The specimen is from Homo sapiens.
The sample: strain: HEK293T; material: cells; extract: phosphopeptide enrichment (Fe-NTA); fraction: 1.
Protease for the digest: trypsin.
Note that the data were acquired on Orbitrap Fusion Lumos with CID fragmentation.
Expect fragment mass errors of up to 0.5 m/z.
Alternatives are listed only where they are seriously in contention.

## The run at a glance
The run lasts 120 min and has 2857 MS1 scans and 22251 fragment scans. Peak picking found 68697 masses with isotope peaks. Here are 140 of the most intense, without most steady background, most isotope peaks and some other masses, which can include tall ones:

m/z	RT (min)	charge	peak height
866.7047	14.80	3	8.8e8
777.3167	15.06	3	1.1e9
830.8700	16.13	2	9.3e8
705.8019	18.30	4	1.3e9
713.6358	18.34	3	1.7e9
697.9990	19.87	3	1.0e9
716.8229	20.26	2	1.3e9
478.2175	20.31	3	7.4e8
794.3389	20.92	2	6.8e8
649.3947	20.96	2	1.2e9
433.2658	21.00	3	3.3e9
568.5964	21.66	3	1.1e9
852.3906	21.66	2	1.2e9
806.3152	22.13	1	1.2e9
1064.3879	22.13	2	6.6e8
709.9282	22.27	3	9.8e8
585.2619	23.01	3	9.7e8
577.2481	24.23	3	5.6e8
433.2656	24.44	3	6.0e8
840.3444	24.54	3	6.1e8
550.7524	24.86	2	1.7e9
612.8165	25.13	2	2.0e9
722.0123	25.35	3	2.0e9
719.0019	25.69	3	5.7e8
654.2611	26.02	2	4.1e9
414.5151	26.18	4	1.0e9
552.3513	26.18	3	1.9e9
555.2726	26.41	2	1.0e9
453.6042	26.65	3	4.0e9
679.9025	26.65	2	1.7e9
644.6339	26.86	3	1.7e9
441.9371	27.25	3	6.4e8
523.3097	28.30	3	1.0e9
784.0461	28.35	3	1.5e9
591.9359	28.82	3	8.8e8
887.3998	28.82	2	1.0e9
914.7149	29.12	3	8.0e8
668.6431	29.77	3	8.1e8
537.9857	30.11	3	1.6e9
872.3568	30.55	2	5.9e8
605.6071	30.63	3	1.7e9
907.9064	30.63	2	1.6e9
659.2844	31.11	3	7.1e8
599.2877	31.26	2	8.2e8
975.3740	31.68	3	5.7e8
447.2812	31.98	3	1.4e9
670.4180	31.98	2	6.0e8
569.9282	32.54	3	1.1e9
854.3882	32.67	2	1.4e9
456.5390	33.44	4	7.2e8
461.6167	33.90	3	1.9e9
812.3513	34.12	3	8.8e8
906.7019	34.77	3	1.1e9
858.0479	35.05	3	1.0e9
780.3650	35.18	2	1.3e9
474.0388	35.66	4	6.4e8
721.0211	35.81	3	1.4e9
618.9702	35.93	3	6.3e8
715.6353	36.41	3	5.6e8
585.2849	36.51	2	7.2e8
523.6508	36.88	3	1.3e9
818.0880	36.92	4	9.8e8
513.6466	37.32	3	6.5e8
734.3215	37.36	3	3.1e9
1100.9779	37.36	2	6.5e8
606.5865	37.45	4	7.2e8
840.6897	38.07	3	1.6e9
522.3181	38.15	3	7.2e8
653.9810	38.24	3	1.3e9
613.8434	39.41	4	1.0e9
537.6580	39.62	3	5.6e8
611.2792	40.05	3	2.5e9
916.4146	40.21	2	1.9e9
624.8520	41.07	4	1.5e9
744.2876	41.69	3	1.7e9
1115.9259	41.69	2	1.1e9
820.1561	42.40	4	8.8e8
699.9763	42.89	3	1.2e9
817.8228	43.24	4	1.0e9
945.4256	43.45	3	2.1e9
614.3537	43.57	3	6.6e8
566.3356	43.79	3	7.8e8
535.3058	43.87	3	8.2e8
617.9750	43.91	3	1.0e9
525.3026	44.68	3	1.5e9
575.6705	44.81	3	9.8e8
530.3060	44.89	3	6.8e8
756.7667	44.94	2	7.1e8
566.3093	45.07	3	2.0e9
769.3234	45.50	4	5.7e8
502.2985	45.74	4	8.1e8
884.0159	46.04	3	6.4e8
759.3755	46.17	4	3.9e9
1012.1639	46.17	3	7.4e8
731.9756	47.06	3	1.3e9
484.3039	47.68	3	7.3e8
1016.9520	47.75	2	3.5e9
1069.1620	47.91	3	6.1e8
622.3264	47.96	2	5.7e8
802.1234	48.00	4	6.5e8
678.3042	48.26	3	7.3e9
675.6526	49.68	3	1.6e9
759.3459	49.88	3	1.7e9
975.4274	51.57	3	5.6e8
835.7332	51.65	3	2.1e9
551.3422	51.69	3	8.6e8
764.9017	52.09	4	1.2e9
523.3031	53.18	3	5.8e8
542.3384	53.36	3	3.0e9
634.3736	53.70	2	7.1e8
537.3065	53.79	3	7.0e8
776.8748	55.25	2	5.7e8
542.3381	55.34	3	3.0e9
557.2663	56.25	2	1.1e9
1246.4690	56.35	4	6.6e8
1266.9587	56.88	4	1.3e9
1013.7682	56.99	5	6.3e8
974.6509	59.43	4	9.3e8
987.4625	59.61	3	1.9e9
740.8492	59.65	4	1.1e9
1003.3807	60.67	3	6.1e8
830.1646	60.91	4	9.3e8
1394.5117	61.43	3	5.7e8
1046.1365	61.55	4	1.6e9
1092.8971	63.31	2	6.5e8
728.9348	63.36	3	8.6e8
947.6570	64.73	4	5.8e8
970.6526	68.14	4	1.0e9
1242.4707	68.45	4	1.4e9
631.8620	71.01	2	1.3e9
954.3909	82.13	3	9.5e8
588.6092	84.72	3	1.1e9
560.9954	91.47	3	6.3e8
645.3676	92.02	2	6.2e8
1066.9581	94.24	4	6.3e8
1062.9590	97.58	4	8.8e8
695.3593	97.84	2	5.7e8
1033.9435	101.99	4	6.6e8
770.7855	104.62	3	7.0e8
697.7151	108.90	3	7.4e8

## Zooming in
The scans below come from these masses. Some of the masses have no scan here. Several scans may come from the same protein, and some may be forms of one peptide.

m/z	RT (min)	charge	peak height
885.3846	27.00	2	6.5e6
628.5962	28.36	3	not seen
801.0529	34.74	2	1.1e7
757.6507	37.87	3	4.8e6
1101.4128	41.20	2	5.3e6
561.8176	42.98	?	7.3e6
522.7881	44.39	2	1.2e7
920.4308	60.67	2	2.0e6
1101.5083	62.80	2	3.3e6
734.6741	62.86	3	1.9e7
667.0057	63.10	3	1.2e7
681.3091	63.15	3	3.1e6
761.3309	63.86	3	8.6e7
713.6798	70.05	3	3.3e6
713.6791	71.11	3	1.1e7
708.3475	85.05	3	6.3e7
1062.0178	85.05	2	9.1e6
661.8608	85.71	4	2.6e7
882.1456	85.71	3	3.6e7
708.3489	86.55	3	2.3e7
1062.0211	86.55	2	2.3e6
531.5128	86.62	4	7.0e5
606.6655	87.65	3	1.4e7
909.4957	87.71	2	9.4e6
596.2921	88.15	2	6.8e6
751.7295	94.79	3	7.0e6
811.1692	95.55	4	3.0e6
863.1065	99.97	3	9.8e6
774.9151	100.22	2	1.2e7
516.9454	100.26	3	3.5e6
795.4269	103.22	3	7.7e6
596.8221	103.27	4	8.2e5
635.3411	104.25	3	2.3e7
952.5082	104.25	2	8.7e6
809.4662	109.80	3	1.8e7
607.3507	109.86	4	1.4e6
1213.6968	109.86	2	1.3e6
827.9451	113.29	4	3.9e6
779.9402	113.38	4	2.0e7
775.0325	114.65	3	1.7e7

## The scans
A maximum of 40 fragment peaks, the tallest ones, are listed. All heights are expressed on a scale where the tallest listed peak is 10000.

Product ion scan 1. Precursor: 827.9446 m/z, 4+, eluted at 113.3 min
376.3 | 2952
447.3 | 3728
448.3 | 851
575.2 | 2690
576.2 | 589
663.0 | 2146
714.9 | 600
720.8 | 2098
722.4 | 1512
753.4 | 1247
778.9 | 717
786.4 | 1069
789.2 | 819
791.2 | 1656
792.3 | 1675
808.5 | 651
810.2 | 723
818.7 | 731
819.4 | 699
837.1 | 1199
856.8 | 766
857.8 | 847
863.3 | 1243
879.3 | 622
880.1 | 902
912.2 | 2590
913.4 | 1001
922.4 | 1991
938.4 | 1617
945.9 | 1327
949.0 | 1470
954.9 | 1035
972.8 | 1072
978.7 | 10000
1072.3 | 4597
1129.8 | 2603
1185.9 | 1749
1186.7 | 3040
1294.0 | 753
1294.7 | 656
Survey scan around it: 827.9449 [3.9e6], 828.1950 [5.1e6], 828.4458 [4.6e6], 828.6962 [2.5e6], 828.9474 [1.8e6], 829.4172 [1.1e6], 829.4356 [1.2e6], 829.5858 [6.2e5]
Plausible peptides:
- (tmt)-IPSIVSSPLNS(ph)PLDRSGIDITDFQAK(tmt) [speculative, 30%]
- (tmt)-IPSIVSSPLNSPLDRS(ph)GIDITDFQAK(tmt) [speculative, 30%]
- (tmt)-IPS(ph)IVSSPLNSPLDRSGIDITDFQAK(tmt) [speculative, 10%]
- (tmt)-IPSIVSS(ph)PLNSPLDRSGIDITDFQAK(tmt) [speculative, 10%]
- something unlisted [speculative, 20%]
Same sequence; the site is what is uncertain.
Source protein: Nuclear pore complex protein Nup153 (NUP153, P49790)
Interpreted peaks for the first candidate:
376.3,y1+
447.3,y2+
448.3,y2+ isotope
575.2,y3+
576.2,y3+ isotope
722.4,y4+
819.4,y5-H2O+
938.4,y6+
1072.3,b18++
1129.8,b19++
1185.9,b20++
1294.0,b22++

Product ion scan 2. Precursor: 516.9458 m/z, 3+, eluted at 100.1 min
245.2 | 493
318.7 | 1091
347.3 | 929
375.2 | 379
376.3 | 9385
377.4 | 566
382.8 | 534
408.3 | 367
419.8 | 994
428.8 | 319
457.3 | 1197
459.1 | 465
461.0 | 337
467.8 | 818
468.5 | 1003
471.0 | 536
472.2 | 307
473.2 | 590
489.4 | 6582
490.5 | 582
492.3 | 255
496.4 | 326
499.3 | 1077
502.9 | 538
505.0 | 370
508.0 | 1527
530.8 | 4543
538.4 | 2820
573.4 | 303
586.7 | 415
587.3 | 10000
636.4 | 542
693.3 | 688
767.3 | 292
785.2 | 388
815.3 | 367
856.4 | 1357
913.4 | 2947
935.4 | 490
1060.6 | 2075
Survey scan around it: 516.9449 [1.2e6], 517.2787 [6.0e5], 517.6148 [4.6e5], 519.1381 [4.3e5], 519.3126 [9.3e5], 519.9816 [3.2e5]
Plausible peptides:
- (tmt)-WS(ph)TTAGFLK(tmt) [tentative, 55%]
- (tmt)-WST(ph)TAGFLK(tmt) [speculative, 25%]
- (tmt)-WSTT(ph)AGFLK(tmt) [speculative, 15%]
Same sequence; the site is what is uncertain.
Source protein: Partitioning defective 3 homolog (PARD3, Q8TEW0)
Interpreted peaks for the first candidate:
245.2,y2++
318.7,y3++
347.3,y4++
376.3,y1+
377.4,y1+ isotope
382.8,y5++
408.3,b6-H3PO4++
419.8,b5-H2O++
428.8,b5++
457.3,b6++
489.4,y2+
490.5,y2+ isotope
530.8,b7++
538.4,b8-H3PO4++
587.3,b8++
636.4,y3+
693.3,y4+
767.3,b4-H2O+
785.2,b4+
856.4,b5+
913.4,b6+
1060.6,b7+

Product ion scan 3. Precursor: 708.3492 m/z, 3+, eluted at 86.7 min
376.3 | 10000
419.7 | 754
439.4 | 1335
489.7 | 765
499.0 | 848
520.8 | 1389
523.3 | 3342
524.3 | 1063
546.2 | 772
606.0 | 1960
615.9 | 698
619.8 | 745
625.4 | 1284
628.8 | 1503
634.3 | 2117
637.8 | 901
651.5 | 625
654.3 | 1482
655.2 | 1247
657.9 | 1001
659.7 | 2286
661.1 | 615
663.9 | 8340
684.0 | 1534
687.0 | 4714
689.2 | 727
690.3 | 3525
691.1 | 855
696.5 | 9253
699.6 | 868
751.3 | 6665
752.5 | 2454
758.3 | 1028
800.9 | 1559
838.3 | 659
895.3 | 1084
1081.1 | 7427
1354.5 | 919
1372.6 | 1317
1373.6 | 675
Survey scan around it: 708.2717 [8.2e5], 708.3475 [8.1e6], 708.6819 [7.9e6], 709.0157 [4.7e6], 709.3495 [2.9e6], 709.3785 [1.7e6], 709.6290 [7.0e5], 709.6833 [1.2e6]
Plausible peptides:
- (tmt)-VQMTS(ph)PSSTGSPMFK(tmt) [good, 90%]
Source protein: Nuclear pore complex protein Nup153 (NUP153, P49790)
Interpreted peaks:
376.3,y1+
419.7,y5++
439.4,b2-H2O+ or y6-H2O++
489.7,y7-H2O++
499.0,y7++
520.8,b7++
523.3,y2+
524.3,y2+ isotope
606.0,b9-H2O++
625.4,y10-H2O++
634.3,y10++ or b10-H2O++
637.8,b11-H3PO4++
654.3,y3+
687.0,b11++
689.2,b4+
751.3,y4+
758.3,b5-H3PO4+
800.9,b13++
895.3,y6+
1354.5,b11-H2O+
1372.6,b11+
1373.6,b11+ isotope

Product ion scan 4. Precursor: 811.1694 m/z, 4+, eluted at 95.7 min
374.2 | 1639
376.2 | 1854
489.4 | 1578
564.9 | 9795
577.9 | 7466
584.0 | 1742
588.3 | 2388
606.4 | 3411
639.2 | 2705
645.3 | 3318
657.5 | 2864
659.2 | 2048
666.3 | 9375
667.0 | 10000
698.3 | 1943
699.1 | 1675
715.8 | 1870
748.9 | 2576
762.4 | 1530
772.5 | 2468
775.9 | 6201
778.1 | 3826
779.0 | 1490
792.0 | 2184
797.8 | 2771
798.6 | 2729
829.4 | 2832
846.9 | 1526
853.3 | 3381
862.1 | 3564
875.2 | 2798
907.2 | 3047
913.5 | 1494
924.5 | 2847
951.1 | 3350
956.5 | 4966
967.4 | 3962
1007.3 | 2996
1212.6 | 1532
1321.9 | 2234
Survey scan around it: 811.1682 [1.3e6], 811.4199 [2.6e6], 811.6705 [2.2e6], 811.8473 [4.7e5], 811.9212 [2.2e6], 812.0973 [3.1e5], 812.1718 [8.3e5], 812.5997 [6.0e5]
Plausible peptides:
- (tmt)-LRPQSAQSSFPPS(ph)PGPSPDVQLATLAQR [tentative, 60%]
- (tmt)-LRPQSAQSS(ph)FPPSPGPSPDVQLATLAQR [speculative, 10%]
- (tmt)-LRPQSAQS(ph)SFPPSPGPSPDVQLATLAQR [speculative, 10%]
- (tmt)-LRPQS(ph)AQSSFPPSPGPSPDVQLATLAQR [speculative, 5%]
- something unlisted [speculative, 15%]
Same sequence; the site is what is uncertain.
Source protein: Lipid droplet-regulating VLDL assembly factor AUP1 (AUP1, Q9Y679)
Interpreted peaks for the first candidate:
374.2,y3+
588.3,y5+
606.4,y11++
659.2,y6+
666.3,b10++
698.3,y13++
772.5,y7+
846.9,b13++ or b14-H3PO4++
875.2,b15-H3PO4++
907.2,y18-H3PO4++ or y17++
967.4,y27+++ or b17-H3PO4++
1007.3,b17-H2O++

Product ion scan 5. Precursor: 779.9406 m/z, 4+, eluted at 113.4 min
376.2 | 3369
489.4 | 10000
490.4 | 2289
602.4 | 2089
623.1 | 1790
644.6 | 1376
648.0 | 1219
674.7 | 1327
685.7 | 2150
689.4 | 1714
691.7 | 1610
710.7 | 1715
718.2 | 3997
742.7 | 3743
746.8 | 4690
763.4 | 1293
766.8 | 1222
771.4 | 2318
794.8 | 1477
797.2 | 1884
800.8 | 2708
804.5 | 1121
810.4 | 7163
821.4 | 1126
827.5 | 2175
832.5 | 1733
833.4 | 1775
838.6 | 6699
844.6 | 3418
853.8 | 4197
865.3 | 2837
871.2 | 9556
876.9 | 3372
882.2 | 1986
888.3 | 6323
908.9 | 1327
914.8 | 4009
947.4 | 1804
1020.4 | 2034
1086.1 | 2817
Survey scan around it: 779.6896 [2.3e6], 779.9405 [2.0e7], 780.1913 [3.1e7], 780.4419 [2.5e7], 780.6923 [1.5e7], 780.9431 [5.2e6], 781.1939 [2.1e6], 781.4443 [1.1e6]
Plausible peptides:
- (tmt)-K(tmt)PAFNLSAFGTLS(ph)PSLGNSSILK(tmt) [fair, 80%]
- (tmt)-K(tmt)PAFNLSAFGTLSPS(ph)LGNSSILK(tmt) [speculative, 5%]
- (tmt)-K(tmt)PAFNLSAFGT(ph)LSPSLGNSSILK(tmt) [speculative, 5%]
Same sequence; the site is what is uncertain.
Source protein: Nuclear pore complex protein Nup153 (NUP153, P49790)
Interpreted peaks for the first candidate:
376.2,y1+
489.4,y2+
490.4,y2+ isotope
602.4,y3+
623.1,y10++
644.6,b8++
689.4,y4+
718.2,b9++
746.8,b10++
763.4,y12++
797.2,b11++
844.6,b12-H2O++
853.8,b12++
888.3,b13-H3PO4++
947.4,y7+
1086.1,b16++

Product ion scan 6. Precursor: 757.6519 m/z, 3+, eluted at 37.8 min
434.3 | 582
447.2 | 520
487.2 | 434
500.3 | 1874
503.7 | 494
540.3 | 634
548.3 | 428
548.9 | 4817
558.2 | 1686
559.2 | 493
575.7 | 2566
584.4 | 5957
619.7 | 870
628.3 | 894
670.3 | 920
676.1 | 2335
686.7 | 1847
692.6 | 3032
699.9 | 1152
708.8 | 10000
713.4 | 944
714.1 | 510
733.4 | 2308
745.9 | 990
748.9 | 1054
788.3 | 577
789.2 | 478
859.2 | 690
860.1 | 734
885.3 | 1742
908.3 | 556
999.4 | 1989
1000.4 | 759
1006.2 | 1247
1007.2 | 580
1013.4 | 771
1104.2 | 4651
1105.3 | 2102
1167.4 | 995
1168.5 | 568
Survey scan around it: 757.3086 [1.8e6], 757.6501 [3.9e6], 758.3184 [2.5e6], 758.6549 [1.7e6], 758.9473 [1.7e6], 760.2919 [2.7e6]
Plausible peptides:
- (tmt)-AGEAPTENPAPPTQQS(ph)S(ph)AE [fair, 70%]
- (tmt)-AGEAPTENPAPPT(ph)QQS(ph)SAE [speculative, 10%]
- (tmt)-AGEAPTENPAPPT(ph)QQSS(ph)AE [speculative, 10%]
Same sequence; the site is what is uncertain.
Source protein: Y-box-binding protein 3 (YBX3, P16989)
Interpreted peaks for the first candidate:
487.2,b3+
500.3,b8++
548.9,b9++
558.2,b4+
559.2,b4+ isotope
575.7,b10-H2O++ or b10-NH3++
584.4,b10++
885.3,b7+
999.4,b8+
1000.4,b8+ isotope
1006.2,y9-H3PO4+
1013.4,b18-H3PO4++
1104.2,y9+
1105.3,y9+ isotope
1167.4,b10+
1168.5,b10+ isotope

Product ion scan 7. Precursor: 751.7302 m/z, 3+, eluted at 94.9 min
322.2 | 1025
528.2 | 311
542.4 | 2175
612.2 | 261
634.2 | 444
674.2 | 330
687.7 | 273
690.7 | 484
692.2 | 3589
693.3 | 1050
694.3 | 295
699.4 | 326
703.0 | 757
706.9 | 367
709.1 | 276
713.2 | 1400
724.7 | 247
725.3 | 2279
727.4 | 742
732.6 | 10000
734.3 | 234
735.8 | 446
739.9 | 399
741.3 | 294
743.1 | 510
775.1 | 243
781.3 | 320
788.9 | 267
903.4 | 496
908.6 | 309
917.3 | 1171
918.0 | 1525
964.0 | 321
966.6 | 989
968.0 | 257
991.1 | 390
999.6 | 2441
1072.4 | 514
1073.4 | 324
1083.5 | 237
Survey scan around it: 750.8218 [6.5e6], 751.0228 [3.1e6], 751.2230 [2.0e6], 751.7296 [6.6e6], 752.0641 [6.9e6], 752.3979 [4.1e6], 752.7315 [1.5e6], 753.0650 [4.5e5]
Plausible peptides:
- (tmt)-SVYFK(tmt)PSLT(ph)PSGEFR [firm, 98%]
Source protein: Nuclear pore complex protein Nup153 (NUP153, P49790)
Interpreted peaks:
322.2,y2+
542.4,b5++
634.2,b7++
674.2,y6-H2O+
692.2,y6+
693.3,y6+ isotope
732.6,b9-H3PO4++
788.9,y12-H3PO4++
918.0,b13-H3PO4++
966.6,b13++
991.1,b14-H3PO4++
1083.5,b5+

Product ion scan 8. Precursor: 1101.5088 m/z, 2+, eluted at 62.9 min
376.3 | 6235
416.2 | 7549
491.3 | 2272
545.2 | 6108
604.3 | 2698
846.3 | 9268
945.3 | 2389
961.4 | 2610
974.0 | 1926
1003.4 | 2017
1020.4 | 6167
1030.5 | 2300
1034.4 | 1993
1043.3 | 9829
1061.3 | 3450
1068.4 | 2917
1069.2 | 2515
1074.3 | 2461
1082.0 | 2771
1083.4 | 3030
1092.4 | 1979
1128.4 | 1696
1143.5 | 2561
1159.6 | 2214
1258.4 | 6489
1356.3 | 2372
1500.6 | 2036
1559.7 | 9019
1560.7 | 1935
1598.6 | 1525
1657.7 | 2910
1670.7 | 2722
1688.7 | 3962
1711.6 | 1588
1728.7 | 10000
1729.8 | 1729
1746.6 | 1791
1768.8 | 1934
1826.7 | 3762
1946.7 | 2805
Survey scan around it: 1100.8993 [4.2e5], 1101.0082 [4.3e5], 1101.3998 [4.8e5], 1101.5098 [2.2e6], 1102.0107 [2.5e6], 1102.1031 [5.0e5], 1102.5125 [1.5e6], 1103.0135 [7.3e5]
Plausible peptides:
- (tmt)-ADEPSSEES(ph)DLEIDK(tmt) [firm, 99%]
Source protein: Putative protein FAM10A4 (ST13P4, Q8IZP2) (or a close relative)
Interpreted peaks:
376.3,y1+
416.2,b2+
491.3,y2+
545.2,b3+
604.3,y3+
846.3,y5+
945.3,b7+
961.4,y6+
1030.5,y7-H3PO4+
1074.3,b8+
1092.4,precursor-H2O++
1128.4,y7+
1143.5,b9-H3PO4+
1159.6,y8-H3PO4+
1258.4,b10-H3PO4+
1356.3,b10+
1500.6,b12-H3PO4+
1559.7,y12-H3PO4+
1598.6,b12+
1657.7,y12+
1688.7,y13-H3PO4+
1711.6,b13+
1728.7,b14-H3PO4+
1729.8,b14-H3PO4+ isotope
1768.8,y13-H2O+
1826.7,b14+

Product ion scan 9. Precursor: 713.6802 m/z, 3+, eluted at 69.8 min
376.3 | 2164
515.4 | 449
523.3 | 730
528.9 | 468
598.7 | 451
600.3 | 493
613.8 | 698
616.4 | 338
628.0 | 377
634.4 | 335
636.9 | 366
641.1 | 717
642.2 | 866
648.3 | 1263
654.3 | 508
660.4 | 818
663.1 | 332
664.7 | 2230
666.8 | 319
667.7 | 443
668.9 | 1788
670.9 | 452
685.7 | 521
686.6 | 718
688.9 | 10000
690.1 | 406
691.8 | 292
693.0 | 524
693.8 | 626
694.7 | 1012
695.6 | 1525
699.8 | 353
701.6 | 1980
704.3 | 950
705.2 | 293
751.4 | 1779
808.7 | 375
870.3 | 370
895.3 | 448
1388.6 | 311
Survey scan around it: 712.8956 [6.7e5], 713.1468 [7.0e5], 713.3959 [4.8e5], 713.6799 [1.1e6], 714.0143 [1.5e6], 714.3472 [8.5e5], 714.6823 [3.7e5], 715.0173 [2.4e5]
Against scan 3, the neutral mass is about 15.99 Da heavier. Recurring here: that scan's y1+, y3+, y4+ and y6+. Moved by the same mass, divided by the ion's charge: scan 3's b7++ to 528.9, b11+ to 1388.6.
Plausible peptides:
- (tmt)-VQM(ox)TS(ph)PSSTGSPMFK(tmt) [good, 85%]
- something unlisted [speculative, 15%]
Source protein: Nuclear pore complex protein Nup153 (NUP153, P49790)
Interpreted peaks:
376.3,y1+
528.9,b7++
613.8,b9-H2O++
634.4,y10++
642.2,b10-H2O++
654.3,y3+
668.9,y11-H3PO4++
694.7,b11++ or b12-H3PO4++
751.4,y4+
895.3,y6+
1388.6,b11+

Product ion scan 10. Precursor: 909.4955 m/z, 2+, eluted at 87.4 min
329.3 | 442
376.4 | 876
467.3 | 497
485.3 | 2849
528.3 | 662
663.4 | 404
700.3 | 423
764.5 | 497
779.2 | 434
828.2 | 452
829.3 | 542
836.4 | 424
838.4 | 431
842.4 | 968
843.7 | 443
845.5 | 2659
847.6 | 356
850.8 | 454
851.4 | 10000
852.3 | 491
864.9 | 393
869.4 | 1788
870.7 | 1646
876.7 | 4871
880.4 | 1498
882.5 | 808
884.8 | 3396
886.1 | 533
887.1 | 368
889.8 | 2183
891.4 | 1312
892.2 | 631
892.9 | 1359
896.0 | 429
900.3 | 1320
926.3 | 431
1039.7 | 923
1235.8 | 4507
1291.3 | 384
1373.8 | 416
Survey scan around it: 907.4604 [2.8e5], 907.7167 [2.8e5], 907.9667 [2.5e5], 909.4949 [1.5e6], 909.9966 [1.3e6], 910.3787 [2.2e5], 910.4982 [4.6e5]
Plausible peptides:
- (tmt)-VSS(ph)PVFGATSSIK(tmt) [good, 90%]
- (tmt)-VS(ph)SPVFGATSSIK(tmt) [speculative, 10%]
Same sequence; the site is what is uncertain.
Source protein: DNA endonuclease RBBP8 (RBBP8, Q99708)
Interpreted peaks for the first candidate:
329.3,b1+
376.4,y1+
485.3,b3-H3PO4+
764.5,y5+
900.3,precursor-H2O++
926.3,b6+
1039.7,y8+
1235.8,y10+

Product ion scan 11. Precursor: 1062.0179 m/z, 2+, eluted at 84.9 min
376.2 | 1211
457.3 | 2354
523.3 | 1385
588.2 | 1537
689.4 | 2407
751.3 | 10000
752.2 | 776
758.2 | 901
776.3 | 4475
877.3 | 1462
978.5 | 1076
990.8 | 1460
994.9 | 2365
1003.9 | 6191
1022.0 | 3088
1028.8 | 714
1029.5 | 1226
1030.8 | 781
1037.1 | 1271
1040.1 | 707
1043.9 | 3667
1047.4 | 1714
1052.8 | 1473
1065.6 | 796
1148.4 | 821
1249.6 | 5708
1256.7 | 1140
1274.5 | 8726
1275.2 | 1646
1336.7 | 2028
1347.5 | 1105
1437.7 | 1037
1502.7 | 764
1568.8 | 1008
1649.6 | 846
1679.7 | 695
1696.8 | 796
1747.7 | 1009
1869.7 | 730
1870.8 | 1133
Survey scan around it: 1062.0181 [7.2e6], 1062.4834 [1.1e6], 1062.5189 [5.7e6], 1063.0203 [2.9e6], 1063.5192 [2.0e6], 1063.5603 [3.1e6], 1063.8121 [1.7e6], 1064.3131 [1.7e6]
The same neutral mass as scan 3, in a different charge state, but 2 min earlier. A modification may sit on another residue here, which would move the fragments between the two sites. The peaks in common include that scan's b4+, y1+, y2+ and y4+.
Plausible peptides:
- (tmt)-VQMTSPSSTGS(ph)PMFK(tmt) [firm, 98%]
Source protein: Nuclear pore complex protein Nup153 (NUP153, P49790)
Interpreted peaks:
376.2,y1+
457.3,b2+
523.3,y2+
588.2,b3+
689.4,b4+
751.3,y4+
752.2,y4+ isotope
758.2,b5-H2O+
776.3,b5+
877.3,y6-H3PO4+
978.5,y7-H3PO4+
1029.5,b8-H2O+
1047.4,b8+
1052.8,precursor-H2O++
1065.6,y8-H3PO4+
1148.4,b9+
1249.6,y10-H3PO4+
1274.5,b11-H3PO4+
1336.7,y11-H3PO4+
1347.5,y10+
1437.7,y12-H3PO4+
1502.7,b13-H3PO4+
1568.8,y13-H3PO4+
1649.6,b14-H3PO4+ or y13-NH3+
1696.8,y14-H3PO4+
1747.7,b14+

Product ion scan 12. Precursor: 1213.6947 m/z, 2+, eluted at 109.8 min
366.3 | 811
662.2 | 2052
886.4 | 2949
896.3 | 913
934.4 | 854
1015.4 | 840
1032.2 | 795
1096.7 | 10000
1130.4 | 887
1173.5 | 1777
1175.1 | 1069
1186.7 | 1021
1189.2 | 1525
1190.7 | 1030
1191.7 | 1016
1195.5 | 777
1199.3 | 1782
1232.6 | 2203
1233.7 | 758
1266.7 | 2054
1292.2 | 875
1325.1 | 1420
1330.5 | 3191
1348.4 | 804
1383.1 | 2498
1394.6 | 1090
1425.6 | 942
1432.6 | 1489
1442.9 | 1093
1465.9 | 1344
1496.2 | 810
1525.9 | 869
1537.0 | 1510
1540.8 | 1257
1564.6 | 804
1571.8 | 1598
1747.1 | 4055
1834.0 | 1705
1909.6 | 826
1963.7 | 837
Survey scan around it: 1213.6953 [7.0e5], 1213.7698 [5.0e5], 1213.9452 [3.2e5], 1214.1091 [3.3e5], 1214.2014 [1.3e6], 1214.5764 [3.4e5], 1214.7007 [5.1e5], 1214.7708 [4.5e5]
Plausible peptides:
- (tmt)-S(ph)PVSPLAAQGIPLPAQLTK(tmt) [good, 90%]
- (tmt)-SPVS(ph)PLAAQGIPLPAQLTK(tmt) [speculative, 10%]
Same sequence; the site is what is uncertain.
Source protein: BTB/POZ domain-containing protein KCTD15 (KCTD15, Q96SI1)
Interpreted peaks for the first candidate:
662.2,b4-H2O+
886.4,y6+
934.4,b8-H3PO4+
1015.4,y18++ or b8-NH3+
1032.2,b8+
1096.7,y8+
1232.6,b11-H3PO4+
1233.7,b11-H3PO4+ isotope
1266.7,y10+
1330.5,b11+
1394.6,y11+
1442.9,b13-H3PO4+
1465.9,y12+
1537.0,y13+
1540.8,b13+
1747.1,y15+
1834.0,y16+

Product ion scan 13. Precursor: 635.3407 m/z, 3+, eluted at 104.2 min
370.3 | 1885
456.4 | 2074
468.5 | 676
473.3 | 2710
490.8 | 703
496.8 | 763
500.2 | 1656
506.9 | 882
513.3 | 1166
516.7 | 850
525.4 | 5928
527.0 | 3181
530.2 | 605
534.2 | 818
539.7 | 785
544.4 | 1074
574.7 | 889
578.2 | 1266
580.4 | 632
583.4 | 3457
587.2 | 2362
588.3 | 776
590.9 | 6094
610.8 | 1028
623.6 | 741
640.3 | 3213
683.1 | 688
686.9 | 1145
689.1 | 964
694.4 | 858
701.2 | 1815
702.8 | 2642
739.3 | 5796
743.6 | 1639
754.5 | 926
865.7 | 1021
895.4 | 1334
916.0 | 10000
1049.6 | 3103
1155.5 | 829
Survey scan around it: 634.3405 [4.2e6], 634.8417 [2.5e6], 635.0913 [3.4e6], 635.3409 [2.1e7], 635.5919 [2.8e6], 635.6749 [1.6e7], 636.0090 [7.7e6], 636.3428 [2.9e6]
Plausible peptides:
- (tmt)-IPSIVSS(ph)PLNSPLDR [good, 95%]
Source protein: Nuclear pore complex protein Nup153 (NUP153, P49790)
Interpreted peaks:
370.3,b5++
456.4,y8++
490.8,y9-H3PO4++
496.8,b8-H3PO4++
500.2,y4+
534.2,y10-H3PO4++
539.7,y9++
583.4,y10++
587.2,y5+
588.3,y5+ isotope
610.8,b10-H3PO4++
623.6,y11-H2O++
640.3,b4+
701.2,y6+
702.8,b11++ or b12-H3PO4++
739.3,b5+
865.7,b14++
895.4,b7-H3PO4+

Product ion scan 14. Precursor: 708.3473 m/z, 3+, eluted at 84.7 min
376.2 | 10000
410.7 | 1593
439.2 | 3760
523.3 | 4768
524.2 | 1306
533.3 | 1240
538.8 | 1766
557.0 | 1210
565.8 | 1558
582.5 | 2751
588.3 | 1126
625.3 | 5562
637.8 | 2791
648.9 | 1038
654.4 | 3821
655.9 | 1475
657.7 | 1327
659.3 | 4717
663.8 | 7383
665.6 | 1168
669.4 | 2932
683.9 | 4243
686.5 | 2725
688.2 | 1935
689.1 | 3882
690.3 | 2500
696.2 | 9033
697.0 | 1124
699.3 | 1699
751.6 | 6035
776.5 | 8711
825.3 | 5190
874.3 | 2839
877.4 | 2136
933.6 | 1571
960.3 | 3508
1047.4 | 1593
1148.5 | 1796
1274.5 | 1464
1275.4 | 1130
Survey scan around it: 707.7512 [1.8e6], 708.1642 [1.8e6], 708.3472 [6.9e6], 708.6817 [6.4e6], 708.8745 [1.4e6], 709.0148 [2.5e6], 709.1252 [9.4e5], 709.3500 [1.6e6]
The same neutral mass as scan 11, in a different charge state and at about the same time. The peaks in common include scan 11's b3+, b4+, b5+, b8+, b9+, y1+, y2+ and y4+.
Plausible peptides:
- (tmt)-VQMTSPSSTGS(ph)PMFK(tmt) [firm, 98%]
Source protein: Nuclear pore complex protein Nup153 (NUP153, P49790)
Interpreted peaks:
376.2,y1+
410.7,y5-H3PO4++
439.2,b2-H2O+ or y6-H3PO4++
523.3,y2+
533.3,y8-H3PO4++
538.8,y7++
565.8,b9-H2O++
582.5,y8++
588.3,b3+
625.3,y10-H3PO4++ or y9++
637.8,b11-H3PO4++
654.4,y3+
686.5,b12-H3PO4++
689.1,b4+
751.6,y4+
776.5,b5+
874.3,b14++
877.4,y6-H3PO4+
960.3,b7+
1047.4,b8+
1148.5,b9+
1274.5,b11-H3PO4+
1275.4,b11-H3PO4+ isotope

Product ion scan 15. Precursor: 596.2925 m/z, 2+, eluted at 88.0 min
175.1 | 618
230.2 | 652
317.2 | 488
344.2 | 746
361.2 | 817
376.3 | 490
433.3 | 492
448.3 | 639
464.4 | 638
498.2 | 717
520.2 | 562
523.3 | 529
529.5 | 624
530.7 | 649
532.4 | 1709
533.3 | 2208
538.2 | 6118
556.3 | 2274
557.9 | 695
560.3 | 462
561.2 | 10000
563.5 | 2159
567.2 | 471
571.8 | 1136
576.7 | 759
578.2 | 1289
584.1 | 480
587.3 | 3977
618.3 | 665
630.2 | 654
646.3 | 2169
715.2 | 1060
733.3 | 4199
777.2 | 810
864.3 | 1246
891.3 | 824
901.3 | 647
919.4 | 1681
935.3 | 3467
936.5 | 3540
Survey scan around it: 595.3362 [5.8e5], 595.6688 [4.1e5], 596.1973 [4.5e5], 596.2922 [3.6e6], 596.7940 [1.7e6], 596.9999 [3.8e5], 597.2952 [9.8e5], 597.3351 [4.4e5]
Plausible peptides:
- (tmt)-SFS(ph)LSWR [good, 95%]
Source protein: Ral GTPase-activating protein subunit alpha-2 (RALGAPA2, Q2PPJ7)
Interpreted peaks:
175.1,y1+
317.2,b1+
344.2,y2-NH3+
361.2,y2+
448.3,y3+
464.4,b2+
533.3,b3-H3PO4+
561.2,y4+
587.3,precursor-H2O++
630.2,y5-H3PO4+
646.3,b4-H3PO4+
733.3,b5-H3PO4+
777.2,y6-H3PO4+
919.4,b6-H3PO4+

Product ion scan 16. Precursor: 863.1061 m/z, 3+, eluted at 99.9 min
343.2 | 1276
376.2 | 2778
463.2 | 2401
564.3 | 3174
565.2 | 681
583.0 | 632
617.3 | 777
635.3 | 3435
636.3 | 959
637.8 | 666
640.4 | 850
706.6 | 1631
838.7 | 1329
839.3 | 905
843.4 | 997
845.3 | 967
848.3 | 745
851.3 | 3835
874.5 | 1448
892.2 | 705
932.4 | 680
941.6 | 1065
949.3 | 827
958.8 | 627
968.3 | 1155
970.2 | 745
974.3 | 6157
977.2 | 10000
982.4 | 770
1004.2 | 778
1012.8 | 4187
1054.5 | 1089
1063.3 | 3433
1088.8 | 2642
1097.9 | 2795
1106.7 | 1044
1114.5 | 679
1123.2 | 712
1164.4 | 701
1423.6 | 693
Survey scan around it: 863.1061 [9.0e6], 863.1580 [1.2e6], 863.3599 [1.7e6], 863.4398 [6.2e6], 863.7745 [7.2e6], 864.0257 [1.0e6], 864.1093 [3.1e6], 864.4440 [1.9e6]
Plausible peptides:
- (tmt)-LPS(ph)PTSPFSSLSQDQAATSK(tmt) [tentative, 60%]
- (tmt)-LPSPTS(ph)PFSSLSQDQAATSK(tmt) [speculative, 20%]
- (tmt)-LPSPT(ph)SPFSSLSQDQAATSK(tmt) [speculative, 5%]
- something unlisted [speculative, 15%]
Same sequence; the site is what is uncertain.
Source protein: LIM domain only protein 7 (LMO7, Q8WWI1)
Interpreted peaks for the first candidate:
343.2,b1+
376.2,y1+
463.2,y2+
564.3,y3+
565.2,y3+ isotope
583.0,y9++
617.3,y4-H2O+
635.3,y4+
636.3,y4+ isotope
839.3,y14-H2O++
848.3,y14++
874.5,b6-H2O+
941.6,b15++
949.3,y7+
977.2,b16++
1012.8,b17++
1063.3,b18++
1106.7,b19++
1123.2,y19++
1164.4,y9+
1423.6,b11+

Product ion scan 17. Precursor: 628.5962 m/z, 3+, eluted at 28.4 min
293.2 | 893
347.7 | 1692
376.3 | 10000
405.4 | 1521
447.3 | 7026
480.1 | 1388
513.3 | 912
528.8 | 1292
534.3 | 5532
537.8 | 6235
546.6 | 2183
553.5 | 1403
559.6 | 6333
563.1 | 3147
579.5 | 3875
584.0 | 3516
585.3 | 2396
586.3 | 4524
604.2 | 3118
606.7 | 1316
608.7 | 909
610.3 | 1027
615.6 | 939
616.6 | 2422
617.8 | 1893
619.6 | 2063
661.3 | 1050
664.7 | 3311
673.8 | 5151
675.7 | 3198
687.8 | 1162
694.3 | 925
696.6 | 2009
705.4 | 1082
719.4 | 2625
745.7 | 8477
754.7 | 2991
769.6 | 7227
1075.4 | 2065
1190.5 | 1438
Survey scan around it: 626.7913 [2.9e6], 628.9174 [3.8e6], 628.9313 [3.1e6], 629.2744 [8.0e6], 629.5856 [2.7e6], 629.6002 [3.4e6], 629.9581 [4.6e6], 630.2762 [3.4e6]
Plausible peptides:
- (tmt)-TMS(ph)SDDEDC(cam)SAK(tmt) [tentative, 40%]
- (tmt)-TMSS(ph)DDEDC(cam)SAK(tmt) [tentative, 40%]
- (tmt)-T(ph)MSSDDEDC(cam)SAK(tmt) [speculative, 10%]
Same sequence; the site is what is uncertain.
Source protein: Integrator complex subunit 10 (INTS10, Q9NVR2)
Interpreted peaks for the first candidate:
347.7,y4++
376.3,y1+
405.4,y5++
447.3,y2+
534.3,y3+
546.6,b8-H3PO4++
675.7,b9++
694.3,y4+
719.4,b10++
745.7,b11-H2O++
754.7,b11++
1075.4,b7+
1190.5,b8+

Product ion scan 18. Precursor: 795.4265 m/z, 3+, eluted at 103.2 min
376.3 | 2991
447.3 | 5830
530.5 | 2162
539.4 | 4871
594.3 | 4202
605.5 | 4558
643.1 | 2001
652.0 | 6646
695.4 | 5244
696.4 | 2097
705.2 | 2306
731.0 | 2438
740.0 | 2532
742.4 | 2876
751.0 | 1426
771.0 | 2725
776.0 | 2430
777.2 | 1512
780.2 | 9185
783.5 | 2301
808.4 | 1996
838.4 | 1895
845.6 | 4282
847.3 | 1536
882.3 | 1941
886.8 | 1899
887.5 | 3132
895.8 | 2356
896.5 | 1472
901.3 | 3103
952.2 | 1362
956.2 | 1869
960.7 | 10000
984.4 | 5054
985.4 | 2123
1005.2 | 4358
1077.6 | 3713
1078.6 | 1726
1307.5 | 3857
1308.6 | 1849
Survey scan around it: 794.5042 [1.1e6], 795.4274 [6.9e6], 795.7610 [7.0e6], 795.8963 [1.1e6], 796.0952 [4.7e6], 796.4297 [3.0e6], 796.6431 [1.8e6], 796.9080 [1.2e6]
Plausible peptides:
- (tmt)-FPSSGPVT(ph)PQPTALTFAK(tmt) [good, 90%]
- (tmt)-FPSS(ph)GPVTPQPTALTFAK(tmt) [speculative, 5%]
Same sequence; the site is what is uncertain.
Source protein: Lipid droplet-regulating VLDL assembly factor AUP1 (AUP1, Q9Y679)
Interpreted peaks for the first candidate:
376.3,y1+
447.3,y2+
539.4,y8++
594.3,y3+
605.5,b10-H3PO4++
652.0,y10++
695.4,y4+
696.4,y4+ isotope
705.2,b5+
740.0,b13-H3PO4++
742.4,y11++
808.4,y5+
845.6,b14++
847.3,b15-H3PO4++
886.8,b15-H2O++
895.8,b15++
956.2,b17-H3PO4++ or y16++
984.4,b8-H3PO4+
985.4,b8-H3PO4+ isotope
1005.2,b17++
1077.6,y8+
1078.6,y8+ isotope
1307.5,b10+
1308.6,b10+ isotope

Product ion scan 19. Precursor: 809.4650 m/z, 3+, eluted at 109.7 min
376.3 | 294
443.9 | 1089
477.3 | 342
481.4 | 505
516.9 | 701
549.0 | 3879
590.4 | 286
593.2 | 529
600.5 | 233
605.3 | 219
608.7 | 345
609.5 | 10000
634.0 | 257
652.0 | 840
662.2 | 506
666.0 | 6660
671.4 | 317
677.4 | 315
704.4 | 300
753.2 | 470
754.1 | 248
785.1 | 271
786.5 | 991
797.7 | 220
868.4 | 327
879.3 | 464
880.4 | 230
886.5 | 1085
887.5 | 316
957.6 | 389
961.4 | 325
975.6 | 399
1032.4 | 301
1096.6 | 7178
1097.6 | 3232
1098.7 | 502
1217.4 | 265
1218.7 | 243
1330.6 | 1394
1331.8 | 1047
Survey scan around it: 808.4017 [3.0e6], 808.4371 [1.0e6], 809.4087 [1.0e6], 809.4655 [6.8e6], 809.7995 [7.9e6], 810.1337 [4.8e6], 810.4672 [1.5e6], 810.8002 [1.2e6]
The same neutral mass as scan 12, at another charge and at about the same time. The peaks in common include that scan's b8+, b11+, y6+ and y8+.
Plausible peptides:
- (tmt)-S(ph)PVSPLAAQGIPLPAQLTK(tmt) [fair, 70%]
- (tmt)-SPVS(ph)PLAAQGIPLPAQLTK(tmt) [speculative, 30%]
Same sequence; the site is what is uncertain.
Source protein: BTB/POZ domain-containing protein KCTD15 (KCTD15, Q96SI1)
Interpreted peaks for the first candidate:
376.3,y1+
443.9,y6++
477.3,y2+
549.0,y8++
590.4,y3+
593.2,b3+
605.3,y9++
609.5,b10++
634.0,y10++
662.2,b4-H2O+
666.0,b11++
868.4,y6-H2O+
886.5,y6+
887.5,y6+ isotope
961.4,b7+
975.6,b17++
1032.4,b8+
1096.6,y8+
1097.6,y8+ isotope
1217.4,b10+
1330.6,b11+
1331.8,b11+ isotope

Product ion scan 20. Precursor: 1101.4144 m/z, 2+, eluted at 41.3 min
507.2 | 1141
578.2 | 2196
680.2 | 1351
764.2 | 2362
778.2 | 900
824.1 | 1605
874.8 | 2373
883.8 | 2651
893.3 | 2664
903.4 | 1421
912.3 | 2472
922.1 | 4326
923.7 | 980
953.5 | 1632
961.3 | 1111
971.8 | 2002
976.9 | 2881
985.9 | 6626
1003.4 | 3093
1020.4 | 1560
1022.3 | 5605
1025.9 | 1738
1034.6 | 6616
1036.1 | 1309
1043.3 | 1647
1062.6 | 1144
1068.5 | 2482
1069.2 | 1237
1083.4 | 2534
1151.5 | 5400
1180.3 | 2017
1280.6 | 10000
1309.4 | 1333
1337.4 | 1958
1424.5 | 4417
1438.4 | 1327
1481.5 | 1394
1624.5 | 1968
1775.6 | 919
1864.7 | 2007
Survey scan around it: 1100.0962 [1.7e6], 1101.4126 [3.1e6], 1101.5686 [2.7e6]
Plausible peptides:
- (tmt)-NYAGEEEEEGSGSS(ph)EGFD [tentative, 60%]
- (tmt)-NYAGEEEEEGSGS(ph)SEGFD [speculative, 35%]
Same sequence; the site is what is uncertain.
Source protein: Y-box-binding protein 3 (YBX3, P16989)
Interpreted peaks for the first candidate:
507.2,b2+
578.2,b3+
680.2,y7-H3PO4+
764.2,b5+
778.2,y7+
824.1,y9-H3PO4+
893.3,b6+
922.1,y9+
1022.3,b7+
1151.5,b8+
1180.3,y11+
1280.6,b9+
1309.4,y12+
1337.4,b10+
1424.5,b11+
1438.4,y13+
1481.5,b12+
1624.5,y15+
1864.7,b15+

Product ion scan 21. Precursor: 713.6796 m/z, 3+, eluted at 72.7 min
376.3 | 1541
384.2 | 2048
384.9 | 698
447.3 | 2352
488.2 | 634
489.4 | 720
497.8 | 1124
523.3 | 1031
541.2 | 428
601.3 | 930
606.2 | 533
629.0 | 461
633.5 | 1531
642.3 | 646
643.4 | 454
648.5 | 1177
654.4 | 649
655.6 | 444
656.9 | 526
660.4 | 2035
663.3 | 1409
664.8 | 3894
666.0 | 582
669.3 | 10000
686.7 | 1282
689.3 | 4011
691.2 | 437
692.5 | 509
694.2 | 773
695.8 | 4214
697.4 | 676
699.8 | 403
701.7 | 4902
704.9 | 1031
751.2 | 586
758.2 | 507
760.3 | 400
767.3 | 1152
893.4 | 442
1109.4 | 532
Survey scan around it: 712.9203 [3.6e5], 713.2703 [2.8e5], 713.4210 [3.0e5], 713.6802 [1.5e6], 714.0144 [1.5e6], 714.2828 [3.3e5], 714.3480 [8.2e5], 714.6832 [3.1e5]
Compared with scan 3, this peptide measures about 15.99 Da heavier. Recurring here: scan 3's b4+, y1+ and y2+. Shifted by that mass: scan 3's y4+ to 767.3.
Plausible peptides:
- (tmt)-VQMTSPSSTGS(ph)PM(ox)FK(tmt) [tentative, 60%]
- (tmt)-VQMTS(ph)PSSTGSPM(ox)FK(tmt) [speculative, 25%]
- (tmt)-VQMTSPSST(ph)GSPM(ox)FK(tmt) [speculative, 5%]
Same sequence; the site is what is uncertain.
Source protein: Nuclear pore complex protein Nup153 (NUP153, P49790)
Interpreted peaks for the first candidate:
376.3,y1+
384.2,y4++
447.3,y6-H3PO4++
497.8,y7-H3PO4++
523.3,y2+
541.2,y8-H3PO4++
633.5,y10-H3PO4++ or y9++
686.7,b11++ or b12-H3PO4++
689.3,b4+
767.3,y4+
893.4,y6-H3PO4+

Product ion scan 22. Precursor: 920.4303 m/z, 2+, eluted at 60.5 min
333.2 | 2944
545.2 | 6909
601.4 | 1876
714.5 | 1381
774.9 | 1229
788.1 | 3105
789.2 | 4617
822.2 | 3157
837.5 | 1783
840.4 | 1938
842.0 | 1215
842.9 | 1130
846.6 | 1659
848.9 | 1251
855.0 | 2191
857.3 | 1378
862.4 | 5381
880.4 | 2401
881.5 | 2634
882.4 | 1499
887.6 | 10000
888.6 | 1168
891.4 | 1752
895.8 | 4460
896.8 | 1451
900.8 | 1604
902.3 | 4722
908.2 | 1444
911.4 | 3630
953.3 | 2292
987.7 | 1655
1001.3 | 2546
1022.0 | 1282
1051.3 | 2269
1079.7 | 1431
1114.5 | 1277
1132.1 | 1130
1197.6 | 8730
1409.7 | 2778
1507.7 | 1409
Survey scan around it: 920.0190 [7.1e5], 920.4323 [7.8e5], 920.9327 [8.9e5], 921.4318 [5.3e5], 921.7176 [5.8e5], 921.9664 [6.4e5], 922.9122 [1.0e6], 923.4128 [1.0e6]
Plausible peptides:
- (tmt)-AEDEDIVLT(ph)PDGTR [firm, 99%]
Source protein: Partitioning defective 3 homolog (PARD3, Q8TEW0)
Interpreted peaks:
333.2,y3+
545.2,y5+ or b3+
789.2,b5+
822.2,y7-NH3+
840.4,y8-H3PO4+
902.3,b6+
911.4,precursor-H2O++
953.3,y9-H3PO4+
1001.3,b7+
1114.5,b8+
1197.6,b9-H3PO4+ or y11-H3PO4+
1409.7,b11-H3PO4+
1507.7,b11+

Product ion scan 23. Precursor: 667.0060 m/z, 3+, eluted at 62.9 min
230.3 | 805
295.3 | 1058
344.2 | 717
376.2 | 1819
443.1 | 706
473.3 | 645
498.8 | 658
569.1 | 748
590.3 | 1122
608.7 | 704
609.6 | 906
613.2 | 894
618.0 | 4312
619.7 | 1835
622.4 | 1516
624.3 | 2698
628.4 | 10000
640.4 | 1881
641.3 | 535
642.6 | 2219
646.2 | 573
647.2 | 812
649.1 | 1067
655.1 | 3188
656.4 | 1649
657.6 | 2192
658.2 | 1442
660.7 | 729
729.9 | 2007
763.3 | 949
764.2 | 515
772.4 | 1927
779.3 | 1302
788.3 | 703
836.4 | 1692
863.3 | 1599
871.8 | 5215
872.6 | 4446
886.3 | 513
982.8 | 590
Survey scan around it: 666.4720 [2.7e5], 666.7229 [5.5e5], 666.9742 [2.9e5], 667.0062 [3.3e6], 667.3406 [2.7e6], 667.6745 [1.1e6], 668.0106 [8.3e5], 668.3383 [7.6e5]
Plausible peptides:
- (tmt)-NVFSSSGTSFS(ph)GRK(tmt) [fair, 70%]
- (tmt)-NVFSSSGTS(ph)FSGRK(tmt) [speculative, 10%]
- (tmt)-NVFSSS(ph)GTSFSGRK(tmt) [speculative, 10%]
- (tmt)-NVFSSSGT(ph)SFSGRK(tmt) [speculative, 5%]
Same sequence; the site is what is uncertain.
Source protein: Nuclear pore complex protein Nup153 (NUP153, P49790)
Interpreted peaks for the first candidate:
295.3,y3++
344.2,b1+
376.2,y1+
443.1,b2+
590.3,b3+
613.2,b10-H2O++ or y10-H3PO4++
618.0,y9++
622.4,b10++
656.4,y11-H3PO4++
729.9,y12-H3PO4++
763.3,b13-H3PO4++
779.3,y12++ or y13-H3PO4++
886.3,y5-NH3+

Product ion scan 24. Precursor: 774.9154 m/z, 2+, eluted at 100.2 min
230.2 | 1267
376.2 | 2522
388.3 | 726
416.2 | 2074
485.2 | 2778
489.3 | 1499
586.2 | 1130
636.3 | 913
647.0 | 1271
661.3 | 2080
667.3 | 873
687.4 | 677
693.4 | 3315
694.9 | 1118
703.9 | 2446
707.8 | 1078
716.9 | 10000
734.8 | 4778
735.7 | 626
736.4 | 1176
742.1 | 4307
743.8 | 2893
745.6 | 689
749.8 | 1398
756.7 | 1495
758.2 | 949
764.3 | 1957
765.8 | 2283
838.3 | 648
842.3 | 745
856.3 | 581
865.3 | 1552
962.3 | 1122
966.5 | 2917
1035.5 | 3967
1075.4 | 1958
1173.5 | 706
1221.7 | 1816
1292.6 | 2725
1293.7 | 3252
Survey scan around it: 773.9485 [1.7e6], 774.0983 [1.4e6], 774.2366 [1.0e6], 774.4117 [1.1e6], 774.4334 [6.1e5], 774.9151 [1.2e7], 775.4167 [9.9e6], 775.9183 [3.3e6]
Plausible peptides:
- (tmt)-WS(ph)TTAGFLK(tmt) [good, 95%]
- (tmt)-WST(ph)TAGFLK(tmt) [speculative, 5%]
Same sequence; the site is what is uncertain.
Source protein: Partitioning defective 3 homolog (PARD3, Q8TEW0)
Interpreted peaks for the first candidate:
376.2,y1+
388.3,a1+
416.2,b1+
485.2,b2-H3PO4+
489.3,y2+
586.2,b3-H3PO4+
636.3,y3+
687.4,b4-H3PO4+
693.4,y4+
758.2,b5-H3PO4+
764.3,y5+
765.8,precursor-H2O++
838.3,b5-H2O+
856.3,b5+
865.3,y6+
962.3,b7-H3PO4+
966.5,y7+
1035.5,y8-H3PO4+
1075.4,b8-H3PO4+
1173.5,b8+

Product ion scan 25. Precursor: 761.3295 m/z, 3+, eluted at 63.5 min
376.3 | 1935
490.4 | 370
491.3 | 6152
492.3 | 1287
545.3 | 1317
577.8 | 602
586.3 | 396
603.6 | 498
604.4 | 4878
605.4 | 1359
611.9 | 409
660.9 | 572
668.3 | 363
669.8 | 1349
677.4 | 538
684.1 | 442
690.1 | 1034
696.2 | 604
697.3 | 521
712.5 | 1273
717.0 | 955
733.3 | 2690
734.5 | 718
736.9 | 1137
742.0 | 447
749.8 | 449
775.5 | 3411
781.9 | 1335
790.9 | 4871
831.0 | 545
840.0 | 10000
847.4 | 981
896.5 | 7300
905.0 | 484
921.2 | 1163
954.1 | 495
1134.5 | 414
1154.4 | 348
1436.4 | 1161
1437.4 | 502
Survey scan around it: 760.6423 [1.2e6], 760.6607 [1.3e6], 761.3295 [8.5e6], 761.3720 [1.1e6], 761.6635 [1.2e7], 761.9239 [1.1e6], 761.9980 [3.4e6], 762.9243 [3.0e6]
Plausible peptides:
- (tmt)-ADEPSS(ph)EES(ph)DLEIDK(tmt) [speculative, 35%]
- (tmt)-ADEPS(ph)S(ph)EESDLEIDK(tmt) [speculative, 35%]
- (tmt)-ADEPS(ph)SEES(ph)DLEIDK(tmt) [speculative, 30%]
Same sequence; the site is what is uncertain.
Source protein: Putative protein FAM10A4 (ST13P4, Q8IZP2) (or a close relative)
Interpreted peaks for the first candidate:
376.3,y1+
491.3,y2+
492.3,y2+ isotope
545.3,b3+
577.8,b8++
586.3,y3-H2O+
604.4,y3+
605.4,y3+ isotope
669.8,b10-H3PO4++
733.3,y4+
734.5,y4+ isotope
775.5,b11++
790.9,b12-H3PO4++
831.0,b12-H2O++
840.0,b12++
847.4,b13-H3PO4++
896.5,b13++ or b6+
905.0,b14-H3PO4++
954.1,b14++
1154.4,b8+
1436.4,b10+
1437.4,b10+ isotope

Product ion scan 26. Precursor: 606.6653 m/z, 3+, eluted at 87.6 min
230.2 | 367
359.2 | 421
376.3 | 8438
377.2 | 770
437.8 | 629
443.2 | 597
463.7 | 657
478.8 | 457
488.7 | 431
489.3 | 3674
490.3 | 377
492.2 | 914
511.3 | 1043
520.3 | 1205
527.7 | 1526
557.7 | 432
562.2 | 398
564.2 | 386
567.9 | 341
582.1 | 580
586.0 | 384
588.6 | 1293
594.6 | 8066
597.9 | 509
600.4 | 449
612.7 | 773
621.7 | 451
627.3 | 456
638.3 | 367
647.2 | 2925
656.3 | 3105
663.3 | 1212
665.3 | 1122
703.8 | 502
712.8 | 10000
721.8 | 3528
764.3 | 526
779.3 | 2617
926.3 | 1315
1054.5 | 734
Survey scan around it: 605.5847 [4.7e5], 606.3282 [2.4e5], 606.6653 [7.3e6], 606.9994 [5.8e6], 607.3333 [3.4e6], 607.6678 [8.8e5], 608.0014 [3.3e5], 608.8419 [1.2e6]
Same neutral mass as scan 10, in a different charge state and at about the same time. The peaks in common include that scan's b6+, y1+ and y5+.
Plausible peptides:
- (tmt)-VSS(ph)PVFGATSSIK(tmt) [fair, 75%]
- (tmt)-VS(ph)SPVFGATSSIK(tmt) [speculative, 20%]
Same sequence; the site is what is uncertain.
Source protein: DNA endonuclease RBBP8 (RBBP8, Q99708)
Interpreted peaks for the first candidate:
359.2,y1-NH3+
376.3,y1+
377.2,y1+ isotope
437.8,y7-H2O++
443.2,b7-H3PO4++
463.7,b6++
478.8,b8-H3PO4++
489.3,y2+
490.3,y2+ isotope
492.2,b7++
511.3,y8-H2O++
520.3,y8++
527.7,b8++
612.7,b10-H2O++
621.7,b10++
656.3,b11-H2O++
663.3,y4+
665.3,b11++
712.8,b12-H2O++
721.8,b12++
764.3,y5+
779.3,b5+
926.3,b6+
1054.5,b8+

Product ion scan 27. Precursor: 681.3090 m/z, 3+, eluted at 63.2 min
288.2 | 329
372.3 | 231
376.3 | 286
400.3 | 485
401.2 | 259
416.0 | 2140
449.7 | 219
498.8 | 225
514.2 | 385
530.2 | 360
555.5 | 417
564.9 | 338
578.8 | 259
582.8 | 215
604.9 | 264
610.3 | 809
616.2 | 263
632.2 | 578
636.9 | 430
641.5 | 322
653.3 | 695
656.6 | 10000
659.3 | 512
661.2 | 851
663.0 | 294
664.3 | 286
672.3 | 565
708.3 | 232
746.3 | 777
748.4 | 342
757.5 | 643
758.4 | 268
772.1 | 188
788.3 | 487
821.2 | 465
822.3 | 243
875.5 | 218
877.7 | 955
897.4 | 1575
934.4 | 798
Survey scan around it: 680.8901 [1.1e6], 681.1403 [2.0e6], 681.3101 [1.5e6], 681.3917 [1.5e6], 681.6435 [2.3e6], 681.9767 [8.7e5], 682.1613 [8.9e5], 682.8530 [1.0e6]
Plausible peptides:
- (tmt)-EVNS(ph)QEEEEEELLR [good, 90%]
Source protein: BRCA1-A complex subunit RAP80 (UIMC1, Q96RL1)
Interpreted peaks:
288.2,y2+
514.2,b7-H3PO4++
530.2,y4+
578.8,b8-H3PO4++
659.3,y5+
788.3,y6+
877.7,b12++
934.4,b13++

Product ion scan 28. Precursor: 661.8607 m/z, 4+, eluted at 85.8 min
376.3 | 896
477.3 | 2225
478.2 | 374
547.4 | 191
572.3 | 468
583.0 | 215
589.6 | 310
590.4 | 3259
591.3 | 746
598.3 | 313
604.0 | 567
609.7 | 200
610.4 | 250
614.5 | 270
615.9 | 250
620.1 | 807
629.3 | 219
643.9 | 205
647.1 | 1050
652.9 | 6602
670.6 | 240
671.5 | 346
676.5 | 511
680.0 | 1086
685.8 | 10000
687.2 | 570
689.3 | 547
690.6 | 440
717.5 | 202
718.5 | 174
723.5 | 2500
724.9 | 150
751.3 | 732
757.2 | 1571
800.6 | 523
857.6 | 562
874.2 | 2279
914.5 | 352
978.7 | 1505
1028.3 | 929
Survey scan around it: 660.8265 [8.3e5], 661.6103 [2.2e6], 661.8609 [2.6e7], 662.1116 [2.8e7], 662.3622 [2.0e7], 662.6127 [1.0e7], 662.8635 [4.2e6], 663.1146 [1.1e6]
Plausible peptides:
- (tmt)-IPGTPGAGGRLS(ph)PENNQVLTK(tmt) [good, 95%]
Source protein: Transcription initiation factor TFIID subunit 12 (TAF12, Q16514)
Interpreted peaks:
376.3,y1+
477.3,y2+
478.2,y2+ isotope
572.3,y3-H2O+
590.4,y3+
591.3,y3+ isotope
598.3,b4+
604.0,b11++
689.3,y4+
751.3,b14-H3PO4++
857.6,b15++
874.2,y13-H2O++
978.7,b17++
1028.3,b18++

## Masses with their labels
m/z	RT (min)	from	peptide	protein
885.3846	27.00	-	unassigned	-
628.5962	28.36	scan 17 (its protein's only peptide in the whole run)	(tmt)-TMS(ph)SDDEDC(cam)SAK(tmt) (site uncertain)	INTS10 (rests on one peptide)
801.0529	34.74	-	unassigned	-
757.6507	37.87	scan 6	(tmt)-AGEAPTENPAPPTQQS(ph)S(ph)AE (site uncertain)	YBX3
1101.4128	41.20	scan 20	(tmt)-NYAGEEEEEGSGSS(ph)EGFD (site uncertain)	YBX3
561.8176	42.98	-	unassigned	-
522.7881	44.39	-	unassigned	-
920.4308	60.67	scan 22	(tmt)-AEDEDIVLT(ph)PDGTR	PARD3
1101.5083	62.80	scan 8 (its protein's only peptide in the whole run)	(tmt)-ADEPSSEES(ph)DLEIDK(tmt)	ST13P4 (or a close relative) (rests on one peptide)
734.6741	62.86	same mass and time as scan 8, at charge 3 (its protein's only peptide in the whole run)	(tmt)-ADEPSSEES(ph)DLEIDK(tmt)	ST13P4 (or a close relative) (rests on one peptide)
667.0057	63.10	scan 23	(tmt)-NVFSSSGTSFS(ph)GRK(tmt) (site uncertain)	NUP153
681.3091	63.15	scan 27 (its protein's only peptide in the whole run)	(tmt)-EVNS(ph)QEEEEEELLR	UIMC1 (rests on one peptide)
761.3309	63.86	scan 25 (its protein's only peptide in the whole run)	(tmt)-ADEPSS(ph)EES(ph)DLEIDK(tmt) (site uncertain)	ST13P4 (or a close relative) (rests on one peptide)
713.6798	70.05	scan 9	(tmt)-VQM(ox)TS(ph)PSSTGSPMFK(tmt)	NUP153
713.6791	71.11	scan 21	(tmt)-VQMTSPSSTGS(ph)PM(ox)FK(tmt) (site uncertain)	NUP153
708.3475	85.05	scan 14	(tmt)-VQMTSPSSTGS(ph)PMFK(tmt)	NUP153
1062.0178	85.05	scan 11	(tmt)-VQMTSPSSTGS(ph)PMFK(tmt)	NUP153
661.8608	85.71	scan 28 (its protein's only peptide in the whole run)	(tmt)-IPGTPGAGGRLS(ph)PENNQVLTK(tmt)	TAF12 (rests on one peptide)
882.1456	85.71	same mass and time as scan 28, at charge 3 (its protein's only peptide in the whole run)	(tmt)-IPGTPGAGGRLS(ph)PENNQVLTK(tmt)	TAF12 (rests on one peptide)
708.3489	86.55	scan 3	(tmt)-VQMTS(ph)PSSTGSPMFK(tmt)	NUP153
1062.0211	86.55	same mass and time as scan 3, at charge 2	(tmt)-VQMTS(ph)PSSTGSPMFK(tmt)	NUP153
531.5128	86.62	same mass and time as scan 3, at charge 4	(tmt)-VQMTS(ph)PSSTGSPMFK(tmt)	NUP153
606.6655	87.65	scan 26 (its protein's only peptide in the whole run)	(tmt)-VSS(ph)PVFGATSSIK(tmt) (site uncertain)	RBBP8 (rests on one peptide)
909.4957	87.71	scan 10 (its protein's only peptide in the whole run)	(tmt)-VSS(ph)PVFGATSSIK(tmt) (site uncertain)	RBBP8 (rests on one peptide)
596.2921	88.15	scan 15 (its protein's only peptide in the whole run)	(tmt)-SFS(ph)LSWR	RALGAPA2 (rests on one peptide)
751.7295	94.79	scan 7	(tmt)-SVYFK(tmt)PSLT(ph)PSGEFR	NUP153
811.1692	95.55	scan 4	(tmt)-LRPQSAQSSFPPS(ph)PGPSPDVQLATLAQR (site uncertain)	AUP1
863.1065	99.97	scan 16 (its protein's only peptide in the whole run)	(tmt)-LPS(ph)PTSPFSSLSQDQAATSK(tmt) (site uncertain)	LMO7 (rests on one peptide)
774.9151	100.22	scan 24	(tmt)-WS(ph)TTAGFLK(tmt) (site uncertain)	PARD3
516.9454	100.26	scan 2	(tmt)-WS(ph)TTAGFLK(tmt) (site uncertain)	PARD3
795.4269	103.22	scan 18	(tmt)-FPSSGPVT(ph)PQPTALTFAK(tmt) (site uncertain)	AUP1
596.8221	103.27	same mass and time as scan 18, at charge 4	(tmt)-FPSSGPVT(ph)PQPTALTFAK(tmt) (site uncertain)	AUP1
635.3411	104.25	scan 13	(tmt)-IPSIVSS(ph)PLNSPLDR	NUP153
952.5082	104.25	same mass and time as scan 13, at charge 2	(tmt)-IPSIVSS(ph)PLNSPLDR	NUP153
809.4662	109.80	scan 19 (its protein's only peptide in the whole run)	(tmt)-S(ph)PVSPLAAQGIPLPAQLTK(tmt) (site uncertain)	KCTD15 (rests on one peptide)
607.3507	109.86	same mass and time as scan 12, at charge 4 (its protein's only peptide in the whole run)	(tmt)-S(ph)PVSPLAAQGIPLPAQLTK(tmt) (site uncertain)	KCTD15 (rests on one peptide)
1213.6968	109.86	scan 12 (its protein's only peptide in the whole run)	(tmt)-S(ph)PVSPLAAQGIPLPAQLTK(tmt) (site uncertain)	KCTD15 (rests on one peptide)
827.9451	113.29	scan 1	(tmt)-IPSIVSSPLNS(ph)PLDRSGIDITDFQAK(tmt) (site uncertain)	NUP153
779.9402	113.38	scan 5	(tmt)-K(tmt)PAFNLSAFGTLS(ph)PSLGNSSILK(tmt) (site uncertain)	NUP153
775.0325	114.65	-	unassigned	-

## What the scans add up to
- Scans 1, 3, 5, 7, 9, 11, 13, 14, 21 and 23: 6 peptides of Nuclear pore complex protein Nup153 (NUP153, P49790). These scans cover residues 228-250, 328-353, 380-394, 512-526 and 1453-1466 of its 1475 residues.
- Scans 2, 22 and 24: 2 peptides of Partitioning defective 3 homolog (PARD3, Q8TEW0). These scans cover residues 173-181 and 571-584 of its 1356 residues.
- Scans 4 and 18: 2 peptides of Lipid droplet-regulating VLDL assembly factor AUP1 (AUP1, Q9Y679). These scans cover residues 276-303 and 360-377 of its 410 residues.
- Scans 6 and 20: 2 peptides of Y-box-binding protein 3 (YBX3, P16989). These scans cover residues 191-208 and 354-372 of its 372 residues.